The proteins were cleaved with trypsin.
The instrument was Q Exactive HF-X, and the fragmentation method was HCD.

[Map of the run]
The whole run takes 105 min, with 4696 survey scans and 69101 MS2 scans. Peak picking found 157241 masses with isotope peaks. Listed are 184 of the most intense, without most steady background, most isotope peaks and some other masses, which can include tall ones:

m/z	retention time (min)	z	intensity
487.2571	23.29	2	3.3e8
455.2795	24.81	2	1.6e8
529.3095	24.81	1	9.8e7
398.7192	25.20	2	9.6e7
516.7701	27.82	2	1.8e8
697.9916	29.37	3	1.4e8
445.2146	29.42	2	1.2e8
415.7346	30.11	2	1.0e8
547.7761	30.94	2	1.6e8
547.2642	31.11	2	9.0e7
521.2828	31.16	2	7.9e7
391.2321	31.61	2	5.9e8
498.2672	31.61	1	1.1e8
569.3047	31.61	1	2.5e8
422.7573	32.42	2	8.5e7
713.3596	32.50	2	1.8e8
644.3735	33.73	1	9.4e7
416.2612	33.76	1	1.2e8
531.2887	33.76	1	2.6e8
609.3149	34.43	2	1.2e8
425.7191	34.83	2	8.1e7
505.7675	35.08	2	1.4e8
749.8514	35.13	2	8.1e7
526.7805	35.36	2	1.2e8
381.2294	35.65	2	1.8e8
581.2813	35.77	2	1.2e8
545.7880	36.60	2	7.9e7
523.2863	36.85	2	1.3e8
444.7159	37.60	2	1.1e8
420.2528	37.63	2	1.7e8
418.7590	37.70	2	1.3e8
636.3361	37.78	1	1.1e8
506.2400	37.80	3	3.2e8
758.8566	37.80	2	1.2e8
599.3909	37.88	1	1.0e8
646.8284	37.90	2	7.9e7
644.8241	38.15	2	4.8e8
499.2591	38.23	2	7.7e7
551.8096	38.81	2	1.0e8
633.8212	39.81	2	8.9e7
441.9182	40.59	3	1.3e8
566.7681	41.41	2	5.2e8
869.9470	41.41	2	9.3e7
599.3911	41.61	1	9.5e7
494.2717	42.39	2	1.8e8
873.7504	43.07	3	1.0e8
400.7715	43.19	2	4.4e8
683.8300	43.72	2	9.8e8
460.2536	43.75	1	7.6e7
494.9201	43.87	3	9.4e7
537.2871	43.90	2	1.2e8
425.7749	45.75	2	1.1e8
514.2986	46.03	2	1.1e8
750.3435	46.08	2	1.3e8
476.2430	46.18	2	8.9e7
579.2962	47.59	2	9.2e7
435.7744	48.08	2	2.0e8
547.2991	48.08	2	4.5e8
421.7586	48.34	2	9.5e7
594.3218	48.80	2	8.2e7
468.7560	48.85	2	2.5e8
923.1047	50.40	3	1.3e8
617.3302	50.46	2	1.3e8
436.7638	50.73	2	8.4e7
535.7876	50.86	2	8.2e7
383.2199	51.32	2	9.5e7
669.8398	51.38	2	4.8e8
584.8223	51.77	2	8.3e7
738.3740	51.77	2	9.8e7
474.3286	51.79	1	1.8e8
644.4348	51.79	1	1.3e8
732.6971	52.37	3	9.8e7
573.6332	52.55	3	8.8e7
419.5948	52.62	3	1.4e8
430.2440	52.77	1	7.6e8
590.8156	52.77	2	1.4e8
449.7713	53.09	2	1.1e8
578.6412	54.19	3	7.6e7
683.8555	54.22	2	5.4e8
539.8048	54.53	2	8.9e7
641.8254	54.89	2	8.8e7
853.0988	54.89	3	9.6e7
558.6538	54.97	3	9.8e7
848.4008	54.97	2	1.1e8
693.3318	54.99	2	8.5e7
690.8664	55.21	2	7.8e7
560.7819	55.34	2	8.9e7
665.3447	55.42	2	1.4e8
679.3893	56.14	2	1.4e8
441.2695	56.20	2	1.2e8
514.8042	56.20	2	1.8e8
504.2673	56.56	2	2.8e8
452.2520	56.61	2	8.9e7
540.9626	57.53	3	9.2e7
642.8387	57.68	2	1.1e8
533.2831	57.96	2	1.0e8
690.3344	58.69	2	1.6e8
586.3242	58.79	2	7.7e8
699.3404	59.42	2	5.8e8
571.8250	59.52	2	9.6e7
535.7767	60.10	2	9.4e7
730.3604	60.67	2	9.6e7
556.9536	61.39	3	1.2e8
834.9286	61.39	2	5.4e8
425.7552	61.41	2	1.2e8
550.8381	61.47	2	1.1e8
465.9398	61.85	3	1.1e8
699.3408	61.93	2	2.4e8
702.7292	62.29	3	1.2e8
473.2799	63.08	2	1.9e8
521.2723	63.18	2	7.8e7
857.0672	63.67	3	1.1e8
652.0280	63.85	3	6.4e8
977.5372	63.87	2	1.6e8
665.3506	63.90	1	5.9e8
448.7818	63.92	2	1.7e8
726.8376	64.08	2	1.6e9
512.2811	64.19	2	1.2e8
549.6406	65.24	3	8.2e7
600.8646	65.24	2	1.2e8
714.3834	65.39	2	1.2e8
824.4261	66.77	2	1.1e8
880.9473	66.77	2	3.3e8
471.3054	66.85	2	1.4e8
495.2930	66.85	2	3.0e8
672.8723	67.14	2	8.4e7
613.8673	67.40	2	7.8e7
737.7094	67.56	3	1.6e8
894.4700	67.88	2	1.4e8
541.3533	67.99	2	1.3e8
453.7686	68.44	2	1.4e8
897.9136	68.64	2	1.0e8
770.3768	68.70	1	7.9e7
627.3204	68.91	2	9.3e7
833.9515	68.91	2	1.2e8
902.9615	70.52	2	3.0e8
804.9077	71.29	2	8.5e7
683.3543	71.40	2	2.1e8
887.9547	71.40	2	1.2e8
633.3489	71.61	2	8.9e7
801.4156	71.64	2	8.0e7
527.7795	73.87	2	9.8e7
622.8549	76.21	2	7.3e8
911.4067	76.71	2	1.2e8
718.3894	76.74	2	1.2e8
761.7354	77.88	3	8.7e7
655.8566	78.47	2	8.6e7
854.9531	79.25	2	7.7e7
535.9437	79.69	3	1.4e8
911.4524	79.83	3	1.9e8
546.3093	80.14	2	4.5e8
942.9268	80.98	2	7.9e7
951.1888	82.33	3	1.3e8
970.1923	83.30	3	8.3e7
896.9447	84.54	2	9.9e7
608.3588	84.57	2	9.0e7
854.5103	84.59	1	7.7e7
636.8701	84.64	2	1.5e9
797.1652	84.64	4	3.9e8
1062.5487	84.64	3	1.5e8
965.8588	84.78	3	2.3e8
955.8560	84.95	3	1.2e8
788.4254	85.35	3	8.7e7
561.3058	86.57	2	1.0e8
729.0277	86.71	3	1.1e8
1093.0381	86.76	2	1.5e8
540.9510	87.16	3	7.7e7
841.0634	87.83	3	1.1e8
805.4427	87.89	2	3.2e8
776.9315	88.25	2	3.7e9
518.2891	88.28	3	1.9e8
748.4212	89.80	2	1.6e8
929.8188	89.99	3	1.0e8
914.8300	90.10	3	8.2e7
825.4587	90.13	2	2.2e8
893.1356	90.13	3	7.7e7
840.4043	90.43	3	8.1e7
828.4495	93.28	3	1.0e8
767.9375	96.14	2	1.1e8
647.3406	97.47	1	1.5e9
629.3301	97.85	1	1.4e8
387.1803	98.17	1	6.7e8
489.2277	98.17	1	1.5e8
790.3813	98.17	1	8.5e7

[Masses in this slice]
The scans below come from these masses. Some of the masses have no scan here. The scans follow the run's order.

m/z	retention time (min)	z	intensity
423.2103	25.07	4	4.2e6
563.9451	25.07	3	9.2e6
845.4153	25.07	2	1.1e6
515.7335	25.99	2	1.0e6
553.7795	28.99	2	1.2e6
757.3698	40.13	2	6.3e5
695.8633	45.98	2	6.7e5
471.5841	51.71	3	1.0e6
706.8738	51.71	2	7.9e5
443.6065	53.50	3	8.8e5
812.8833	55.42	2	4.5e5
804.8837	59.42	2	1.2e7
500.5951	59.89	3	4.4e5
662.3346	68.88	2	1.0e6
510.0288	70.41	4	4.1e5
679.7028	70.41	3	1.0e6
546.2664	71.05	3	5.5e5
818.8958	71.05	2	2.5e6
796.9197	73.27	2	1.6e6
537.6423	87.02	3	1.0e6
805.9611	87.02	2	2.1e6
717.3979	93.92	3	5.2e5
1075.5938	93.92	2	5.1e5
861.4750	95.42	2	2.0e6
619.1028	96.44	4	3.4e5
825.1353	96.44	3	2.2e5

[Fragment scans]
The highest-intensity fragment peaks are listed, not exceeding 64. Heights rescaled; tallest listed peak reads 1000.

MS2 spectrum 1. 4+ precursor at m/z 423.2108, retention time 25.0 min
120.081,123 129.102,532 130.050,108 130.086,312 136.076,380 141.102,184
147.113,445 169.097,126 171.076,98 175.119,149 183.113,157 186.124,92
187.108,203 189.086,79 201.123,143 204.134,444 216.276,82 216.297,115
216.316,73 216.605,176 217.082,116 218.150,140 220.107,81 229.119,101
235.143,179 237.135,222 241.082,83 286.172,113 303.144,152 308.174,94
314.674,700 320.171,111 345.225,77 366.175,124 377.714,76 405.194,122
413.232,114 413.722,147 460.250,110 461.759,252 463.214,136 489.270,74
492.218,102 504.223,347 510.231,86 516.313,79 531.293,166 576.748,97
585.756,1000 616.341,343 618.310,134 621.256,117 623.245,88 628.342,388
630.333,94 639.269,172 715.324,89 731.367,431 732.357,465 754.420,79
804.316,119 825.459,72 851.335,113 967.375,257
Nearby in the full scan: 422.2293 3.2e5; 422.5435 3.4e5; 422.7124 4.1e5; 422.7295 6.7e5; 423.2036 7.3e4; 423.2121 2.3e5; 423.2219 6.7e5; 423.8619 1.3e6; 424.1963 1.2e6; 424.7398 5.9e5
Labelled peaks: y1 +K (147.113), y2 +A (218.150), y5 +NAL (516.313), y7 +TH (754.420), y7²⁺ (377.714), y8 +A (825.459), y8²⁺ (413.232), y9²⁺ +P (461.759), y9³⁺ (308.174), b2 +VH (237.135), b3 +E (366.175), b5 +GS (510.231), b6 +E (639.269), y1-H2O (129.102), y1-NH3 (130.086), y2-NH3 (201.123), b5-H2O (492.218), b6-H2O (621.256)
Best candidate: VHEGSEEPATHNALAK
Reliability: high

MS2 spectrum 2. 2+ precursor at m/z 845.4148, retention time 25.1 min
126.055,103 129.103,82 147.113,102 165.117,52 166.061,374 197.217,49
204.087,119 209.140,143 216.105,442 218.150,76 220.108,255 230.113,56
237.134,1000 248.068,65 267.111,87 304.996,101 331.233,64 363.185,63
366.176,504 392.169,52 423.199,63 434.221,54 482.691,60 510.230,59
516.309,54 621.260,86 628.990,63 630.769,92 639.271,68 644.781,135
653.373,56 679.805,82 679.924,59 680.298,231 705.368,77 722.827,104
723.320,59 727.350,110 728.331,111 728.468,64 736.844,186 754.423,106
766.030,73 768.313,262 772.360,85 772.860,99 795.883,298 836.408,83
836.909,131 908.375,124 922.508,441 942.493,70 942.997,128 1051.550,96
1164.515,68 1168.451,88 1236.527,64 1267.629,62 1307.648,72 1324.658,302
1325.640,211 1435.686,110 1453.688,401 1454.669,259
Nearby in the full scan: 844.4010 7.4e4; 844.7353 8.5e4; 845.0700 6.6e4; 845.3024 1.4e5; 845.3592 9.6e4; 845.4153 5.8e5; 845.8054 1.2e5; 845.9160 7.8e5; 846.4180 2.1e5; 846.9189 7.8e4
Same neutral mass as scan 1, at another charge and at about the same time. The peaks in common include scan 1's b2, b3, b5, b6, y1, y2, y5 and y7.
Labelled peaks: y1 +K (147.113), y2 +A (218.150), y3 +L (331.233), y5 +NA (516.309), y6 +H (653.373), y7 +T (754.423), y9 +PA (922.508), y10 +E (1051.550), y12 +SE (1267.629), y13 +G (1324.658), y14 +E (1453.688), y14²⁺ (727.350), y15²⁺ +H (795.883), b2 +VH (237.134), b3 +E (366.176), b4 +G (423.199), b5 +S (510.230), b6 +E (639.271), b7 +E (768.313), b12²⁺ (644.781), b13²⁺ +A (680.298), b14²⁺ +L (736.844), b15²⁺ +A (772.360), y1-H2O (129.103), y14-H2O (1435.686), b6-H2O (621.260), b14-H2O (1454.669), b14-NH3²⁺ (728.331), a2 (209.140), p-H2O²⁺ (836.408), p-NH3²⁺ (836.909), internal HE (267.111), b15²⁺+i (772.860)
Best candidate: VHEGSEEPATHNALAK
Reliability: high

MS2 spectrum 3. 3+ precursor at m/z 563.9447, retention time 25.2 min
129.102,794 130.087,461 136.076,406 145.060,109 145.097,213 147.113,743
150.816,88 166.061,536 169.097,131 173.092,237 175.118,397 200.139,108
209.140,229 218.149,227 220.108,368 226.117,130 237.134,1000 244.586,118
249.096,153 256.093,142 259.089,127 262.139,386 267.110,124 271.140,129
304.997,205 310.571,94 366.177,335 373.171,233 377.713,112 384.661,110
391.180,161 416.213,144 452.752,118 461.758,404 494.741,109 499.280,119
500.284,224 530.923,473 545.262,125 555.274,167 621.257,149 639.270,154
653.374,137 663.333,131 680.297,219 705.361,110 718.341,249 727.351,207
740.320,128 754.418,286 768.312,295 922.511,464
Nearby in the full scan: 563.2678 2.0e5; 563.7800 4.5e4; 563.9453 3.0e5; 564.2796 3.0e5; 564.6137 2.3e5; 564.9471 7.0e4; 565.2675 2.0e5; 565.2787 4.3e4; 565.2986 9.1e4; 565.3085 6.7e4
Same neutral mass as scan 1, at another charge and at about the same time. Recurring here: scan 1's b2, b3, b6, y1, y2, y7, y7²⁺ and y9²⁺.
Labelled peaks: y1 +K (147.113), y2 +A (218.149), y6 (653.374), y7 +T (754.418), y7²⁺ (377.713), y9 +PA (922.511), y9²⁺ (461.758), y14²⁺ (727.351), y15³⁺ +H (530.923), b2 +VH (237.134), b3 +E (366.177), b6 +GSE (639.270), b7 +E (768.312), b7²⁺ (384.661), b13²⁺ (680.297), y1-H2O (129.102), y1-NH3 (130.087), y2-H2O (200.139), y9-H2O²⁺ (452.752), y14-H2O²⁺ (718.341), b6-H2O (621.257), a2 (209.140), a7 (740.320), internal GS (145.060), internal AT-CO (145.097), internal PA (169.097), internal AT (173.092), internal HE-H2O (249.096), internal HE (267.110)
Best candidate: VHEGSEEPATHNALAK
Reliability: high

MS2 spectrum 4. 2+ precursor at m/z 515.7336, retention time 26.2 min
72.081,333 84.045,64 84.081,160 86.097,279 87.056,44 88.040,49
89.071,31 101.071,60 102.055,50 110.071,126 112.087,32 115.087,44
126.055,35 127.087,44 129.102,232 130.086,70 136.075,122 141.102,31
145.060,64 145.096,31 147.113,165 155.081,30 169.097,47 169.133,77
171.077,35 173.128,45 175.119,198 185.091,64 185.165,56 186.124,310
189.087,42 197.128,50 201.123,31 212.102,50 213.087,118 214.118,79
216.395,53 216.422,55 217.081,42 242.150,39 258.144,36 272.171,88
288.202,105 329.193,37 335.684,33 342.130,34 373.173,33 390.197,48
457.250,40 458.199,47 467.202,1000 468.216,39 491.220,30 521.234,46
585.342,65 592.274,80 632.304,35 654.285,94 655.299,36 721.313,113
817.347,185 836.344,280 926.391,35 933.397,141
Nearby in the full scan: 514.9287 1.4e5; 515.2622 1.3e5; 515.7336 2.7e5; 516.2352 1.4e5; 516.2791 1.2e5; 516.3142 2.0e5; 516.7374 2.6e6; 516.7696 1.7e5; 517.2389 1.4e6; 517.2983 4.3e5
Labelled peaks: y1 +R (175.119), y4 +NSD (491.220), y6 +YY (817.347), b2 +NV (214.118), b5 +YYN (654.285), a1 (87.056), a2 (186.124), Imm-V (72.081), Imm-D (88.040), Imm-R-NH3 (112.087), Imm-Y (136.075)
Best candidate: NVYYNSDR
Reliability: fairly high

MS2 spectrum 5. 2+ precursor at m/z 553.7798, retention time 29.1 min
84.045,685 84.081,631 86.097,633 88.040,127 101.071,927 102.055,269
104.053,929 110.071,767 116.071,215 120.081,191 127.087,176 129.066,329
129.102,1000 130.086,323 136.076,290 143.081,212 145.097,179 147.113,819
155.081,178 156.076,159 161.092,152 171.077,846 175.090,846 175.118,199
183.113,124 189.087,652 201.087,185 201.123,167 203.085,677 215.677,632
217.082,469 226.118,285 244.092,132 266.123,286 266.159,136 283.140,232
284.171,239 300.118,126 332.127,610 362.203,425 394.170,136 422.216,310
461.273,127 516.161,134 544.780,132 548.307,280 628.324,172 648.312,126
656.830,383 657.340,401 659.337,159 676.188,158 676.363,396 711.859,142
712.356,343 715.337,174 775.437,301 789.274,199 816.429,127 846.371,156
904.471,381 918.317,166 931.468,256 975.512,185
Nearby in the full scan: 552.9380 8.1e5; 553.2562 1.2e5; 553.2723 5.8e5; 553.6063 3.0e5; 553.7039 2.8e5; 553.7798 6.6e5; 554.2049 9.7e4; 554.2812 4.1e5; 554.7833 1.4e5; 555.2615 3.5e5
Labelled peaks: y1 +K (147.113), y3 +SQ (362.203), y4 +V (461.273), y5 +S (548.307), y6 +Q (676.363), y7 +V (775.437), y8 +E (904.471), y9 +A (975.512), b2 +MA (203.085), b3 +E (332.127), y1-H2O (129.102), y1-NH3 (130.086), y6-NH3 (659.337), a2 (175.090), p-H2O²⁺ (544.780), Imm-E-H2O (84.045), Imm-K-NH3 (84.081), Imm-Q (101.071), Imm-E (102.055), Imm-M (104.053)
Best candidate: MAEVQSVSQK
Reliability: high

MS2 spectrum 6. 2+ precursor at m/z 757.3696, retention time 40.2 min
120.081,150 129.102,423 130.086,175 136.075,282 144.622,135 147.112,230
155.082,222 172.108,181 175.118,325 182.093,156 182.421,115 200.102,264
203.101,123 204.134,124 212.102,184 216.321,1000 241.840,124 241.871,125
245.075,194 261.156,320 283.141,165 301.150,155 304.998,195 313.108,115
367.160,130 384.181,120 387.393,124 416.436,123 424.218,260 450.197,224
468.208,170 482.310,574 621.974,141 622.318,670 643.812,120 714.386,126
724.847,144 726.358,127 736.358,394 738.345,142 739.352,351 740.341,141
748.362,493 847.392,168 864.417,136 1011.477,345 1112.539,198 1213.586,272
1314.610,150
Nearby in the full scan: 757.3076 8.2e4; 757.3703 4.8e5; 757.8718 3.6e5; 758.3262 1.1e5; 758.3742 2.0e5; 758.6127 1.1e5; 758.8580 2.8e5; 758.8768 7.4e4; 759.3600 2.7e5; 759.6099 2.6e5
Labelled peaks: y1 +K (147.112), y2 +G (204.134), y3 +G (261.156), y4 +Y (424.218), y6 +PT (622.318), y7 +N (736.358), y8 +Q (864.417), y9 +F (1011.477), y10 +T (1112.539), y11 +T (1213.586), y12 +T (1314.610), b2 +QA (200.102), b3 +T (301.150), y1-H2O (129.102), y1-NH3 (130.086), y8-NH3 (847.392), b2-H2O (182.093), b3-H2O (283.141), b4-H2O (384.181), a2 (172.108), p-H2O²⁺ (748.362), internal TT (203.101), internal NP (212.102), Imm-F (120.081), Imm-Y (136.075)
Best candidate: QATTTFQNPTYGGK
Reliability: high

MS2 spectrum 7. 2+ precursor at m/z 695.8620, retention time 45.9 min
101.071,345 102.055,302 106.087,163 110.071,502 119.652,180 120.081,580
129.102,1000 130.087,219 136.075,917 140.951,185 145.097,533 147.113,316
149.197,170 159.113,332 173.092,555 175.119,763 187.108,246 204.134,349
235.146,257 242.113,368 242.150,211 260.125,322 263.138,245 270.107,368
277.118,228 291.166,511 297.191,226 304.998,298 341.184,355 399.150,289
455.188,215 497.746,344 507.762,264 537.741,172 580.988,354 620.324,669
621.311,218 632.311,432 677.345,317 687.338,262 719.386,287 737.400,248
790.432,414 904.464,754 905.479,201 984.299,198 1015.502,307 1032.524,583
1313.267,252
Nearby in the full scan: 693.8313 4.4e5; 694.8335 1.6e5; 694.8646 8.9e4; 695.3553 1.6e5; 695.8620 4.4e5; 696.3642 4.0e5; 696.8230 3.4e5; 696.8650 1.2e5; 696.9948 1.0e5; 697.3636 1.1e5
Labelled peaks: y1 +K (147.113), y2 +G (204.134), y3 +S (291.166), y6 +TEV (620.324), y7 +V (719.386), y8 +A (790.432), y9 +N (904.464), y10 +Q (1032.524), b2 +TA (173.092), b3 +S (260.125), y1-H2O (129.102), y1-NH3 (130.087), y2-NH3 (187.108), y10-NH3 (1015.502), y10-H2O²⁺ (507.762), b3-H2O (242.113), b4-H2O (341.184), a2 (145.097), p-NH3²⁺ (687.338), Imm-Q (101.071), Imm-E (102.055)
Best candidate: TASVQNAVTEVSGK
Reliability: high

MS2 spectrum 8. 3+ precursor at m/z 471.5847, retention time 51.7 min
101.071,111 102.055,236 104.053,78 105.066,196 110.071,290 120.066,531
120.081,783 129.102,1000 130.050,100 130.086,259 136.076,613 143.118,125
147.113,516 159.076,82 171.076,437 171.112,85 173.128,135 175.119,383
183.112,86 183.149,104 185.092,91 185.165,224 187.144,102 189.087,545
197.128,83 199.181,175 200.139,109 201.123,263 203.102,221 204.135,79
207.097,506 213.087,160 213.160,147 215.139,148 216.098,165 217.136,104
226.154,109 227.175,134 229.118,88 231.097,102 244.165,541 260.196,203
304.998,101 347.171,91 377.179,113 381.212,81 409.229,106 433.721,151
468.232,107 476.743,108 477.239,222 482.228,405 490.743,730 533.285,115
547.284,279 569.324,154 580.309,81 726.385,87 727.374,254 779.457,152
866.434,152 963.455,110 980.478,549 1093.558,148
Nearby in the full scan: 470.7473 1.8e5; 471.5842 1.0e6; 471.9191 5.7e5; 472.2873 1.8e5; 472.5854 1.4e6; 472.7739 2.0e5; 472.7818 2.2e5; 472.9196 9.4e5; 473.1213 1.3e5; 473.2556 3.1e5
Labelled peaks: y1 +T (120.066), y2 +S (207.097), b7²⁺ (377.179), b8 +L (866.434), b8²⁺ (433.721), b9 +N (980.478), b9²⁺ (490.743), b10 +I (1093.558), b10²⁺ (547.284), y1-H2O (102.055), y2-H2O (189.087), b9-NH3 (963.455), b9-NH3²⁺ (482.228), Imm-H (110.071)
Best candidate: KLSHGDDLNIIST
Reliability: high

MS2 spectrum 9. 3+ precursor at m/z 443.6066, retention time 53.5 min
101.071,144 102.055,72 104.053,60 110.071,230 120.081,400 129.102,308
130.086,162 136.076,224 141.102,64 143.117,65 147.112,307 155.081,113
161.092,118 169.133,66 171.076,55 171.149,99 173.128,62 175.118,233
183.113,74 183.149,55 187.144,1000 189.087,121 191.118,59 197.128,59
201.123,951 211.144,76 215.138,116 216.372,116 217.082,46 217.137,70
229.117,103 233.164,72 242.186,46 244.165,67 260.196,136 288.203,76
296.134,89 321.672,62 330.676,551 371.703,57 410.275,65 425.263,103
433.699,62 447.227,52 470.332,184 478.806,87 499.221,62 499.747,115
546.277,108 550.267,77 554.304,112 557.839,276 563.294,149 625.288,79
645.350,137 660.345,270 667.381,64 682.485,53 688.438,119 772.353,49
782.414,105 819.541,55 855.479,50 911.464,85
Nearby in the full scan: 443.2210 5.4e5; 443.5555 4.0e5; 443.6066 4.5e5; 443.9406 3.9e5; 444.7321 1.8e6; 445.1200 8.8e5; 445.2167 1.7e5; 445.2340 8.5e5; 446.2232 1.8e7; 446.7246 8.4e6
Labelled peaks: y1 +K (147.112), y2 +L (260.196), y3²⁺ +L (187.144), y4 +P (470.332), y6 +LV (682.485), y7 +H (819.541), y7²⁺ (410.275), y8²⁺ +H (478.806), y10²⁺ +AS (557.839), b2 +TI (215.138), y1-H2O (129.102), y1-NH3 (130.086), y2-H2O (242.186), b2-H2O (197.128), b7-H2O²⁺ (371.703), internal ASH (296.134), Imm-H (110.071)
Best candidate: TIASHHLVPLLK
Reliability: high

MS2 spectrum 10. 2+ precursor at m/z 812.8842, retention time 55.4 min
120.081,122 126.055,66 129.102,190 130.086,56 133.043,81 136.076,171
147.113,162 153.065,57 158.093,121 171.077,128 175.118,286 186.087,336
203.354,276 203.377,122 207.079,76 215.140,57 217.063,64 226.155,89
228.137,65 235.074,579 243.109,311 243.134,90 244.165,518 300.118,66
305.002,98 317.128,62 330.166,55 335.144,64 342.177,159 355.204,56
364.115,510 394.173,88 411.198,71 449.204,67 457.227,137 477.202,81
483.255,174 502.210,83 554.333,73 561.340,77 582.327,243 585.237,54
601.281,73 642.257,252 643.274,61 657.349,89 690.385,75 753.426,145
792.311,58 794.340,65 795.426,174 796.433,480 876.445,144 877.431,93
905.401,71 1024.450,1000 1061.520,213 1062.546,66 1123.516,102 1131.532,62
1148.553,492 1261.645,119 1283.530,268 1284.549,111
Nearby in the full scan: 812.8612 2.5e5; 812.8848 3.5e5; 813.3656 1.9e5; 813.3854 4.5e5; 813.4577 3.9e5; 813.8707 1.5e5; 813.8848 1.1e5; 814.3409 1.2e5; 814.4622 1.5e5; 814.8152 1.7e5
Labelled peaks: y1 +K (147.113), y2 +P (244.165), y5 +GFL (561.340), y6 +E (690.385), y8 +GE (876.445), y10 +GQ (1061.520), y11 +S (1148.553), y12 +I (1261.645), b2 +M(+15.99)S (235.074), b3 +E (364.115), b4 +I (477.202), y1-H2O (129.102), y1-NH3 (130.086), y2-H2O (226.155), y11-NH3 (1131.532), b2-CH4SO (171.077), b2-H2O (217.063), b3-CH4SO (300.118), a2 (207.079), a4 (449.204), internal GQG (243.109), internal SEI (330.166), Imm-F (120.081)
Best candidate: M(+15.99)SEISGQGEEGFLPK
Reliability: high

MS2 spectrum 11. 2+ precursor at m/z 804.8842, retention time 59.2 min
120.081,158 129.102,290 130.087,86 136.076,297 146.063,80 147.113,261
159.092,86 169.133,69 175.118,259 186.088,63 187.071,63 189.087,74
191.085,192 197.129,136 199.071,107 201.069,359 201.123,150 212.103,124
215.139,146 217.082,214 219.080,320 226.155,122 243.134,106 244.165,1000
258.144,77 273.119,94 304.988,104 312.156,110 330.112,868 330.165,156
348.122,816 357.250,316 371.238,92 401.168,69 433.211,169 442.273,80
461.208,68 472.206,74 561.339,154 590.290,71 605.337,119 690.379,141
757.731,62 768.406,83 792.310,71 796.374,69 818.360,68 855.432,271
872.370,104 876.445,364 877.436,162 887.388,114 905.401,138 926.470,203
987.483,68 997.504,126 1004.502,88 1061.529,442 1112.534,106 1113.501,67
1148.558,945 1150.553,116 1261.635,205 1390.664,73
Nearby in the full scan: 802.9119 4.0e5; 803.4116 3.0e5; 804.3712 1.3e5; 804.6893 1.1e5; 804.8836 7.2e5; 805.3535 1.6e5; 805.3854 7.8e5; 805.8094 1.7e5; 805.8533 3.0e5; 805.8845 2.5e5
Relative to scan 10, the neutral mass is about 16.00 Da lighter. Shared peaks include that scan's y1, y2, y5, y6, y8, y10, y11 and y12. Moved by the same mass: that scan's b2 to 219.080, b3 to 348.122, b4 to 461.208.
Labelled peaks: y1 +K (147.113), y2 +P (244.165), y3 +L (357.250), y5 +GF (561.339), y6 +E (690.379), y8 +GE (876.445), y9 +Q (1004.502), y10 +G (1061.529), y11 +S (1148.558), y12 +I (1261.635), b2 +MS (219.080), b3 +E (348.122), b4 +I (461.208), y1-H2O (129.102), y1-NH3 (130.087), y2-H2O (226.155), y9-NH3 (987.483), b2-H2O (201.069), b3-H2O (330.112), a2 (191.085), a4 (433.211), p-NH3²⁺ (796.374), internal GQ (186.088), internal GE (187.071), internal SE-CO (189.087), internal SE-H2O (199.071), internal IS (201.123), internal EI-CO (215.139), internal SE (217.082), internal EI (243.134), internal ISG (258.144), internal SGQ (273.119), internal SEI-H2O (312.156), internal SEI (330.165), Imm-F (120.081)
Best candidate: MSEISGQGEEGFLPK
Reliability: high

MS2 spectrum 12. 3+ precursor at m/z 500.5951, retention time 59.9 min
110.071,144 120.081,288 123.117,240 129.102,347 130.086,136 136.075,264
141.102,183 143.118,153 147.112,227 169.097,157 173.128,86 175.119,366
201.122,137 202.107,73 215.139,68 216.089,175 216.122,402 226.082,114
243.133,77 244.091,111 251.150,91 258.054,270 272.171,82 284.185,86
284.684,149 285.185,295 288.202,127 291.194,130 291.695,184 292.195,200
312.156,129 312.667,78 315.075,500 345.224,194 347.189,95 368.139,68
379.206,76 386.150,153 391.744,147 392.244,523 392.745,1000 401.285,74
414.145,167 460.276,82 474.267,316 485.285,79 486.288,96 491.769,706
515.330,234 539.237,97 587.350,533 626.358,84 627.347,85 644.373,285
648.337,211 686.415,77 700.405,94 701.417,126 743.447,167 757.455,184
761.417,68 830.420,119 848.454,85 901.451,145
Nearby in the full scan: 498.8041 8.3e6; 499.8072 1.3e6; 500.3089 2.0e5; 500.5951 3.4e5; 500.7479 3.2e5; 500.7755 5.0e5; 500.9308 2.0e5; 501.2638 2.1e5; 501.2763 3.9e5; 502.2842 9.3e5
Labelled peaks: y1 +K (147.112), y3 +AE (347.189), y4 +L (460.276), y6 +GM (648.337), y7 +I (761.417), y8 +S (848.454), b2 +IH (251.150), b3 +Q (379.206), b4 +C(+57.02) (539.237), y1-H2O (129.102), y1-NH3 (130.086), Imm-H (110.071)
Best candidate: IHQC(+57.02)ISIGMLAEK
Reliability: fairly high

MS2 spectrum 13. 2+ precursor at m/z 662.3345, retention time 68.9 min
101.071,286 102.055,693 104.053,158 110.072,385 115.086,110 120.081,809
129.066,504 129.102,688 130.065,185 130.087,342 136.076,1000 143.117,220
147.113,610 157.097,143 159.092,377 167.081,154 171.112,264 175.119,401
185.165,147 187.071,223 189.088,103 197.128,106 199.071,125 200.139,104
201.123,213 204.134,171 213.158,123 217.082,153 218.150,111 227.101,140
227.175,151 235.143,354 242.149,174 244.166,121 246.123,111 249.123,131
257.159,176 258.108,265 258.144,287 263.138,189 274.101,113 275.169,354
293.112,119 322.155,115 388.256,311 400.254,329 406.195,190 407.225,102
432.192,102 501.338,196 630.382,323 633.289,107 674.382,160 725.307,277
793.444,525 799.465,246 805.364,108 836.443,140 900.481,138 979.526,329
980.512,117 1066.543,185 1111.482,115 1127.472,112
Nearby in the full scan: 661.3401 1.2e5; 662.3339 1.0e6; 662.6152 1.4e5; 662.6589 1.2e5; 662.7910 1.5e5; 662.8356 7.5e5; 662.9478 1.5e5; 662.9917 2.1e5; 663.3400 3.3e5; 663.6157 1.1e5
Labelled peaks: y1 +K (147.113), y2 +Q (275.169), y3 +I (388.256), y4 +I (501.338), y5 +E (630.382), y6 +Y (793.444), y7 +W (979.526), y8 +S (1066.543), b2 +AG (129.066), b3 +E (258.108), y1-H2O (129.102), y1-NH3 (130.087), y2-H2O (257.159), y2-NH3 (258.144), a2 (101.071), internal GES (274.101), internal YEI (406.195), Imm-E (102.055), Imm-Y (136.076), Imm-W (159.092)
Best candidate: AGESWYEIIQK
Reliability: high

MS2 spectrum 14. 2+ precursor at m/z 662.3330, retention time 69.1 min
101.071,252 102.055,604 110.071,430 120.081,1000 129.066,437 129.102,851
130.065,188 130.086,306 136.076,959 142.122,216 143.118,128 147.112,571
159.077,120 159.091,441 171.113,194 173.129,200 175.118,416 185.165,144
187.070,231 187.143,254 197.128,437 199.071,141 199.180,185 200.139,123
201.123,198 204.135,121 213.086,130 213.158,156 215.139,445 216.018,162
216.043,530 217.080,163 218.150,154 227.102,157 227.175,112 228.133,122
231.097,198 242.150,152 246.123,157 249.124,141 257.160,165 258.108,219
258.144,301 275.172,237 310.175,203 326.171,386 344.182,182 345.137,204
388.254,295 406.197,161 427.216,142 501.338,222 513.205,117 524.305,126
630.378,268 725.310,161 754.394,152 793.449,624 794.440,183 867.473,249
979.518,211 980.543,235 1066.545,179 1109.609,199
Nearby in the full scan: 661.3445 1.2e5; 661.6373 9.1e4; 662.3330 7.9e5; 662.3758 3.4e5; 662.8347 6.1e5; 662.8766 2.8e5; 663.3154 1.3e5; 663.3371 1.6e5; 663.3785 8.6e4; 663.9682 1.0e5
Same precursor as scan 13 and at about the same time. Recurring here: that scan's y1, y2, y3, y4, y5, y6, y7 and y8.
Labelled peaks: y1 +K (147.112), y2 +Q (275.172), y3 +I (388.254), y4 +I (501.338), y5 +E (630.378), y6 +Y (793.449), y7 +W (979.518), y8 +S (1066.545), b2 +AG (129.066), b3 +E (258.108), b4 +S (345.137), y1-H2O (129.102), y1-NH3 (130.086), y2-H2O (257.160), y2-NH3 (258.144), b5-H2O (513.205), a2 (101.071), internal YEI (406.197), Imm-E (102.055), Imm-Y (136.076), Imm-W (159.091)
Best candidate: AGESWYEIIQK
Reliability: high

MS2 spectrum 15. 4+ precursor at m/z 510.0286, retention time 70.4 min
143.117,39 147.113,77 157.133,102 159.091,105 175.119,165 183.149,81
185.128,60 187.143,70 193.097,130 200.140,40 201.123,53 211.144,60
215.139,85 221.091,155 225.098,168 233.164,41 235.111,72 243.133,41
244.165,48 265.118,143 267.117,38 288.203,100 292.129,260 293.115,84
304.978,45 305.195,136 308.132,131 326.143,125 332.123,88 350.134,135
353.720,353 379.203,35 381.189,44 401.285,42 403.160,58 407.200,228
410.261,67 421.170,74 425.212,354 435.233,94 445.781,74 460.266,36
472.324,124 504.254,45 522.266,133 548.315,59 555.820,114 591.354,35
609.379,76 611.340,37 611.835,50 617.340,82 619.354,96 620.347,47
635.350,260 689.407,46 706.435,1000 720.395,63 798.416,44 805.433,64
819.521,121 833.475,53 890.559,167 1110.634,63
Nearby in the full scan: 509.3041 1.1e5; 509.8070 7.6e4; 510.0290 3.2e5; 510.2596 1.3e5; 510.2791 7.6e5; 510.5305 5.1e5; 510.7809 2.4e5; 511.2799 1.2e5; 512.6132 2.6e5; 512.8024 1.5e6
Labelled peaks: y1 +R (175.119), y2 +L (288.203), y3 +I (401.285), y4 +A (472.324), y5 +H (609.379), y5²⁺ (305.195), y6 +P (706.435), y6²⁺ (353.720), y7 +L (819.521), y7²⁺ (410.261), y8 +A (890.559), y8²⁺ (445.781), y10 +GY (1110.634), y10²⁺ (555.820), y11²⁺ +E (620.347), b2 +SH (225.098), b3 +T (326.143), b4 +V (425.212), b5 +P (522.266), b6 +I (635.350), b7 +Y (798.416), y6-NH3 (689.407), y11-H2O²⁺ (611.340), y11-NH3²⁺ (611.835), b3-H2O (308.132), b4-H2O (407.200), b5-H2O (504.254), b6-H2O (617.340), internal AL-CO (157.133), internal PI-CO (183.149), internal AL (185.128), internal GY-CO (193.097), internal TV (201.123), internal PI (211.144), internal GY (221.091), internal YE-CO (265.118), internal GYA (292.129), internal YE (293.115), internal YEG-H2O (332.123), internal YEG (350.134), internal EGYA (421.170), internal HTVP (435.233)
Best candidate: SHTVPIYEGYALPHAILR
Reliability: high

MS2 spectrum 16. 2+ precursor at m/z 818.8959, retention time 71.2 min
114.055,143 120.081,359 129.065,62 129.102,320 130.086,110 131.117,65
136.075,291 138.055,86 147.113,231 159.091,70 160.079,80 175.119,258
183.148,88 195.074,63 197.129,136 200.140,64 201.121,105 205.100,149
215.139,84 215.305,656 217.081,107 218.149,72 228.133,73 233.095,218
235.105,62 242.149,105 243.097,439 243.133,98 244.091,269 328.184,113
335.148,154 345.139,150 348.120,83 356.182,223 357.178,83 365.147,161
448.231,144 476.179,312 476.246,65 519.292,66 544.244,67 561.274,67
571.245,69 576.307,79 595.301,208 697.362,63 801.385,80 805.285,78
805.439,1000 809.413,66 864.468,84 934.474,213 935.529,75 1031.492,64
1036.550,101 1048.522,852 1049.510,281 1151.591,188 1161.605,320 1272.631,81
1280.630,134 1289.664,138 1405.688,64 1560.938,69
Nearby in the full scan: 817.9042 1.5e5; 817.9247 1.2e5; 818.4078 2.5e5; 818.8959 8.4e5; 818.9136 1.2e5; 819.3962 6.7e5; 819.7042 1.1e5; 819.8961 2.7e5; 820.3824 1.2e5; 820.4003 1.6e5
Labelled peaks: y1 +R (175.119), y2 +C(+57.02) (335.148), y3 +L (448.231), y4 +F (595.301), y6 +PI (805.439), y7 +E (934.474), y8 +N (1048.522), y9 +I (1161.605), y10 +Q (1289.664), b2 +MT (233.095), b3 +D (348.120), b4 +Q (476.179), y8-NH3 (1031.492), y10-NH3 (1272.631), a2 (205.100), internal IN-CO (200.140), internal TD (217.081), internal IN (228.133), internal QI (242.149), internal DQ (244.091), internal TDQ (345.139), internal DQI (357.178), Imm-F (120.081)
Best candidate: MTDQINEPIFLC(+57.02)R
Reliability: high

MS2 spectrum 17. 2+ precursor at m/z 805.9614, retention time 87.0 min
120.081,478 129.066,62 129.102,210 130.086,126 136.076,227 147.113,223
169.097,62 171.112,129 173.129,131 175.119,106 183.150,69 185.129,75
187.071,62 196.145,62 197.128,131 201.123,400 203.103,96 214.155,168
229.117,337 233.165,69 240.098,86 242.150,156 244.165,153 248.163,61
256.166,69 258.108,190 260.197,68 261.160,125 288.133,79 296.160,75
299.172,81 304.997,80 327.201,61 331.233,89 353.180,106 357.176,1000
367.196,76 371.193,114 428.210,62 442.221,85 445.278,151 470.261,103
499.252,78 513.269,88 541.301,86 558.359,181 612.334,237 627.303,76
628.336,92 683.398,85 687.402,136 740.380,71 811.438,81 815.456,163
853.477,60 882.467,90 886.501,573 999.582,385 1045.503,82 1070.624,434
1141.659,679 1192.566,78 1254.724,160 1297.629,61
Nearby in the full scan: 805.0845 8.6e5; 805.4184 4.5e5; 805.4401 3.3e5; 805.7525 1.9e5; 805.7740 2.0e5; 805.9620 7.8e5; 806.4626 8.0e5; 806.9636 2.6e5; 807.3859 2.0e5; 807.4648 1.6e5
Labelled peaks: y1 +K (147.113), y2 +L (260.197), y3 +A (331.233), y4 +N (445.278), y5 +L (558.359), y6 +E (687.402), y7 +Q (815.456), y8 +A (886.501), y9 +I (999.582), y10 +A (1070.624), y11 +A (1141.659), b2 +VE (229.117), b3 +Q (357.176), b4 +I (470.261), b5 +A (541.301), b6 +A (612.334), y1-H2O (129.102), y1-NH3 (130.086), y13-NH3²⁺ (683.398), a2 (201.123), internal IA (185.129), internal QI-CO (214.155), internal EQ-H2O (240.098), internal QI (242.150), internal IAA (256.166), internal EQ (258.108), internal LNA (299.172), internal AAIA (327.201), internal EQI-H2O (353.180), internal EQI (371.193), internal ELNA (428.210)
Best candidate: VEQIAAIAQELNALK
Reliability: high

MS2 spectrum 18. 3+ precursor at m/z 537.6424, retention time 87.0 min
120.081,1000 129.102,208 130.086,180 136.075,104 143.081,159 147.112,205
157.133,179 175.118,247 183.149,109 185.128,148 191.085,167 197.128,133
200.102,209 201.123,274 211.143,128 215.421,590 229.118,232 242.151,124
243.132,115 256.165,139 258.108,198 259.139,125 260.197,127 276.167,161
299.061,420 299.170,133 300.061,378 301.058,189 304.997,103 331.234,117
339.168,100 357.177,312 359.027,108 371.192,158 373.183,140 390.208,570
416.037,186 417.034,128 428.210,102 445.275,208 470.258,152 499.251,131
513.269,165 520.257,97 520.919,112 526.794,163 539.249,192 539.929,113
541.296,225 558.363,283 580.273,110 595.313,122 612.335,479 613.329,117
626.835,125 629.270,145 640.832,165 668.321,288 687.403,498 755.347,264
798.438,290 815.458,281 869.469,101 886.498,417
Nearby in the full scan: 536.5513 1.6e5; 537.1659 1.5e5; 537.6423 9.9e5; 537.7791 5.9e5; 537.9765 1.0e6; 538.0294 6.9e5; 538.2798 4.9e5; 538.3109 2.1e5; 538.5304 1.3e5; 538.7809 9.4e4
The same neutral mass as scan 17, at another charge and at about the same time. Recurring here: that scan's y1, y2, y3, y4, y5, y6, y7 and y8.
Labelled peaks: y1 +K (147.112), y2 +L (260.197), y3 +A (331.234), y4 +N (445.275), y5 +L (558.363), y6 +E (687.403), y7 +Q (815.458), y8 +A (886.498), b2 +VE (229.118), b3 +Q (357.177), b4 +I (470.258), b5 +A (541.296), b6 +A (612.335), y1-H2O (129.102), y1-NH3 (130.086), y7-NH3 (798.438), y8-NH3 (869.469), b3-H2O (339.168), b6-NH3 (595.313), a2 (201.123), internal IAA (256.165), internal LNA (299.170), internal EQI (371.192), internal ELNA (428.210)
Best candidate: VEQIAAIAQELNALK
Reliability: high

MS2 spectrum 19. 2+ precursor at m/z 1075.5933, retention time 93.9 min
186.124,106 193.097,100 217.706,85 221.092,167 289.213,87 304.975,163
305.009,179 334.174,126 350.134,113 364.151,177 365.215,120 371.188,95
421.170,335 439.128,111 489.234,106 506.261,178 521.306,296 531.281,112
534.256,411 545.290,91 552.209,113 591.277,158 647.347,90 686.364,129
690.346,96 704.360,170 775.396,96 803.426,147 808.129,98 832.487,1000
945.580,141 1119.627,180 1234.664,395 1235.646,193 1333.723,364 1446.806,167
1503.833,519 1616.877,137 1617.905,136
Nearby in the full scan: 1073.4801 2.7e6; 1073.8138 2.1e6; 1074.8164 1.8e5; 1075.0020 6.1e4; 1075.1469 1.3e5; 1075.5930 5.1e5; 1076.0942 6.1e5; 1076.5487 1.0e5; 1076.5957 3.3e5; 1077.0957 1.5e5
Labelled peaks: y3 +FAK (365.215), y5 +GV (521.306), y8 +PTI (832.487), y9 +L (945.580), y11 +SS (1119.627), y12 +D (1234.664), y13 +V (1333.723), y14 +L (1446.806), y15 +G (1503.833), b3 +IGY (334.174), b5 +EA (534.256), b6 +I (647.347), b7 +G (704.360), b7-H2O (686.364), a5 (506.261), internal GY-CO (193.097), internal GY (221.092), internal GYE (350.134), internal YEA (364.151), internal EAIG (371.188), internal GYEA (421.170)
Best candidate: IGYEAIGLVDSSLPTIGVFAK
Reliability: high

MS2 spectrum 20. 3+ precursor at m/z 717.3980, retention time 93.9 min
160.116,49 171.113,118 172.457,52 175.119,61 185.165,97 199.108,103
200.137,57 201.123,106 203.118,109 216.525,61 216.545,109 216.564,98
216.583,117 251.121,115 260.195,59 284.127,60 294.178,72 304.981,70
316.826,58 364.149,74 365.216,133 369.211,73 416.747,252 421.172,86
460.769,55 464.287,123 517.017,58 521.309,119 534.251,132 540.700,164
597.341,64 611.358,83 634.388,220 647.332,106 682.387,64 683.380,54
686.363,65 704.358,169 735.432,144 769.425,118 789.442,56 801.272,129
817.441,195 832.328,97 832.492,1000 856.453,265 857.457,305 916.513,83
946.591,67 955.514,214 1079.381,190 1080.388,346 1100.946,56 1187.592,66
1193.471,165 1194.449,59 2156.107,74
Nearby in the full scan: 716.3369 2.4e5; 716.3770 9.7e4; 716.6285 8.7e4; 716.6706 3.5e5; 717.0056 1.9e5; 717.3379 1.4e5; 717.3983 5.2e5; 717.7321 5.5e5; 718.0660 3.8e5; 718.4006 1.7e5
Same neutral mass as scan 19, at another charge and at about the same time. The peaks in common include that scan's b5, b6, b7, y3, y5 and y8.
Labelled peaks: y3 +FAK (365.216), y4 +V (464.287), y5 +G (521.309), y6 +I (634.388), y7 +T (735.432), y8 +P (832.492), y8²⁺ (416.747), b2 +IG (171.113), b5 +YEA (534.251), b6 +I (647.332), b7 +G (704.358), b8 +L (817.441), b9 +V (916.513), y2-H2O (200.137), y2-NH3 (201.123), b7-H2O (686.363), b12-H2O (1187.592), a8 (789.442), internal PT (199.108), internal YEA (364.149), internal PTIG (369.211), internal GYEA (421.172)
Best candidate: IGYEAIGLVDSSLPTIGVFAK
Reliability: high

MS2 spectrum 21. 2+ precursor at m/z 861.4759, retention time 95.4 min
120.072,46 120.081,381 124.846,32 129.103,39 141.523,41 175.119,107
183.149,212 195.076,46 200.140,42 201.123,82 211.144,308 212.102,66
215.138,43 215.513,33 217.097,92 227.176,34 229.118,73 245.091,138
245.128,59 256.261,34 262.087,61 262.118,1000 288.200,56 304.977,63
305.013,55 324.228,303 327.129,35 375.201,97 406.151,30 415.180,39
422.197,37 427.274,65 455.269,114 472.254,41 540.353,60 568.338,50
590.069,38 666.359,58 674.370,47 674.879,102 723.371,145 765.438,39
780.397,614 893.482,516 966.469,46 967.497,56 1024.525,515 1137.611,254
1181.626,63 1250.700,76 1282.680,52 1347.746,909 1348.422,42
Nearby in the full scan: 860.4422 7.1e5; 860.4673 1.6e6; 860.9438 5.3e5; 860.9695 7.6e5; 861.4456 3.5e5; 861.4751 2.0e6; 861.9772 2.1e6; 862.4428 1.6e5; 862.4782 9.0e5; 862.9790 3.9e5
Labelled peaks: y1 +R (175.119), y2 +I (288.200), y6 (666.359), y7 +G (723.371), y8 +G (780.397), y9 +L (893.482), y10 +M (1024.525), y11 +L (1137.611), y12 +L (1250.700), y13 +P (1347.746), y13²⁺ (674.370), b2 +FN (262.118), b3 +I (375.201), b4 +P (472.254), b2-NH3 (245.091), internal IP-CO (183.149), internal IP (211.144), internal TI (215.138), internal LL (227.176), internal IPL (324.228), internal PLLM (455.269), Imm-F (120.081)
Best candidate: FNIPLLMLGGGGYTIR
Reliability: medium
Close rivals: FNLPLLMLGGGGYTIR (very low)

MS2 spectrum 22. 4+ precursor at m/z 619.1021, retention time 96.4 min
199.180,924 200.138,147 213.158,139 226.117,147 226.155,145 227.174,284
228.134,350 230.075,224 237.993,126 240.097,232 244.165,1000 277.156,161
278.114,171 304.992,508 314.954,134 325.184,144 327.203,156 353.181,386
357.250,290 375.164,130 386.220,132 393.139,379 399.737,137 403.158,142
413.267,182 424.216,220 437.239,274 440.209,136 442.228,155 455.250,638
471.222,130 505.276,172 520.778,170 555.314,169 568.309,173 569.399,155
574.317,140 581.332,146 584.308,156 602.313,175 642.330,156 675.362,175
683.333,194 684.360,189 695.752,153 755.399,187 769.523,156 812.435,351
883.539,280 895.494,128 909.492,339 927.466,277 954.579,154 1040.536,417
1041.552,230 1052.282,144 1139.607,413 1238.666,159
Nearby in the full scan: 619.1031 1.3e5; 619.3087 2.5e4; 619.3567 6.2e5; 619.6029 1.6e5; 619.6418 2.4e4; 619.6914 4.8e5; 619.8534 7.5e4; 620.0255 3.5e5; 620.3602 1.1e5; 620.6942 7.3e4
Labelled peaks: y4 (505.276), y5 +H (642.330), y6 +L (755.399), y7 +G (812.435), y8 +D (927.466), y9 +L (1040.536), y9²⁺ (520.778), y10 +V (1139.607), y11 +V (1238.666), y16²⁺ (895.494), b2 +LL (227.174), b8 (909.492), b8²⁺ (455.250), y12-NH3²⁺ (675.362), a2 (199.180), internal PQV (325.184), internal DPQV (440.209)
Best candidate: LLDVKDPQVVQVVLDGLHNMLK
Reliability: fairly high

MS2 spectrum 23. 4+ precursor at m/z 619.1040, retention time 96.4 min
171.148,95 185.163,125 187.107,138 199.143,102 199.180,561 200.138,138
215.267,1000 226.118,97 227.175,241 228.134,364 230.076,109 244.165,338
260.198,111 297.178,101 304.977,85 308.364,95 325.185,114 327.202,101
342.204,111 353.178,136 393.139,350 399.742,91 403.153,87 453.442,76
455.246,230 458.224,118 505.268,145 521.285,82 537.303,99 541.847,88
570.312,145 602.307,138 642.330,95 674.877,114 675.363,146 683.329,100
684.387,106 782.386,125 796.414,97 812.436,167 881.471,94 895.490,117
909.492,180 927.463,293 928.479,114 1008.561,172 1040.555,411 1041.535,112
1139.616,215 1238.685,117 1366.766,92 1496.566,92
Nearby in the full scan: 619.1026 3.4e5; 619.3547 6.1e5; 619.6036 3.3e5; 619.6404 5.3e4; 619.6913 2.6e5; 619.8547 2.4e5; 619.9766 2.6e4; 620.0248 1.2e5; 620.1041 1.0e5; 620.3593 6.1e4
The same precursor as scan 22 and at about the same time. The peaks in common include that scan's y4, y5, y7, y8, y9, y10, y11 and y16²⁺.
Labelled peaks: y2 +LK (260.198), y4 +NM (505.268), y5 +H (642.330), y7 +GL (812.436), y8 +D (927.463), y9 +L (1040.555), y10 +V (1139.616), y10²⁺ (570.312), y11 +V (1238.685), y12 +Q (1366.766), y16²⁺ (895.490), b2 +LL (227.175), b3 +D (342.204), b6 +VKD (684.387), b8 +PQ (909.492), b8²⁺ (455.246), b9 +V (1008.561), y12-H2O²⁺ (674.877), y12-NH3²⁺ (675.363), a2 (199.180), internal PQV (325.185), internal QVV (327.202), internal DVKD (458.224)
Best candidate: LLDVKDPQVVQVVLDGLHNMLK
Reliability: high

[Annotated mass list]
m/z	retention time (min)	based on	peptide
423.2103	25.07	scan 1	VHEGSEEPATHNALAK
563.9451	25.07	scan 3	VHEGSEEPATHNALAK
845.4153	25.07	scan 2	VHEGSEEPATHNALAK
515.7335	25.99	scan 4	NVYYNSDR
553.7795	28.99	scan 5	MAEVQSVSQK
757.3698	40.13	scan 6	QATTTFQNPTYGGK
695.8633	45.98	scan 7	TASVQNAVTEVSGK
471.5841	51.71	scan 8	KLSHGDDLNIIST
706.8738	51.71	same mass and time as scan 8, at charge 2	KLSHGDDLNIIST
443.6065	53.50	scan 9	TIASHHLVPLLK
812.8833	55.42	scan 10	M(+15.99)SEISGQGEEGFLPK
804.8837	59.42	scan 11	MSEISGQGEEGFLPK
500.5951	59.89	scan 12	IHQC(+57.02)ISIGMLAEK
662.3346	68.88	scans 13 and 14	AGESWYEIIQK
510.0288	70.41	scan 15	SHTVPIYEGYALPHAILR
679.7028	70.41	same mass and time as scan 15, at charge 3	SHTVPIYEGYALPHAILR
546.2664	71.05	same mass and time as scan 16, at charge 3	MTDQINEPIFLC(+57.02)R
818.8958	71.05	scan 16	MTDQINEPIFLC(+57.02)R
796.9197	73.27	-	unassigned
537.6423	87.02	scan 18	VEQIAAIAQELNALK
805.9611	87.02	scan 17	VEQIAAIAQELNALK
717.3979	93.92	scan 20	IGYEAIGLVDSSLPTIGVFAK
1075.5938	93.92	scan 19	IGYEAIGLVDSSLPTIGVFAK
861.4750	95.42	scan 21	FNIPLLMLGGGGYTIR (I or L uncertain)
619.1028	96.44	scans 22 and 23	LLDVKDPQVVQVVLDGLHNMLK
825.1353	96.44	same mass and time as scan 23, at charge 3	LLDVKDPQVVQVVLDGLHNMLK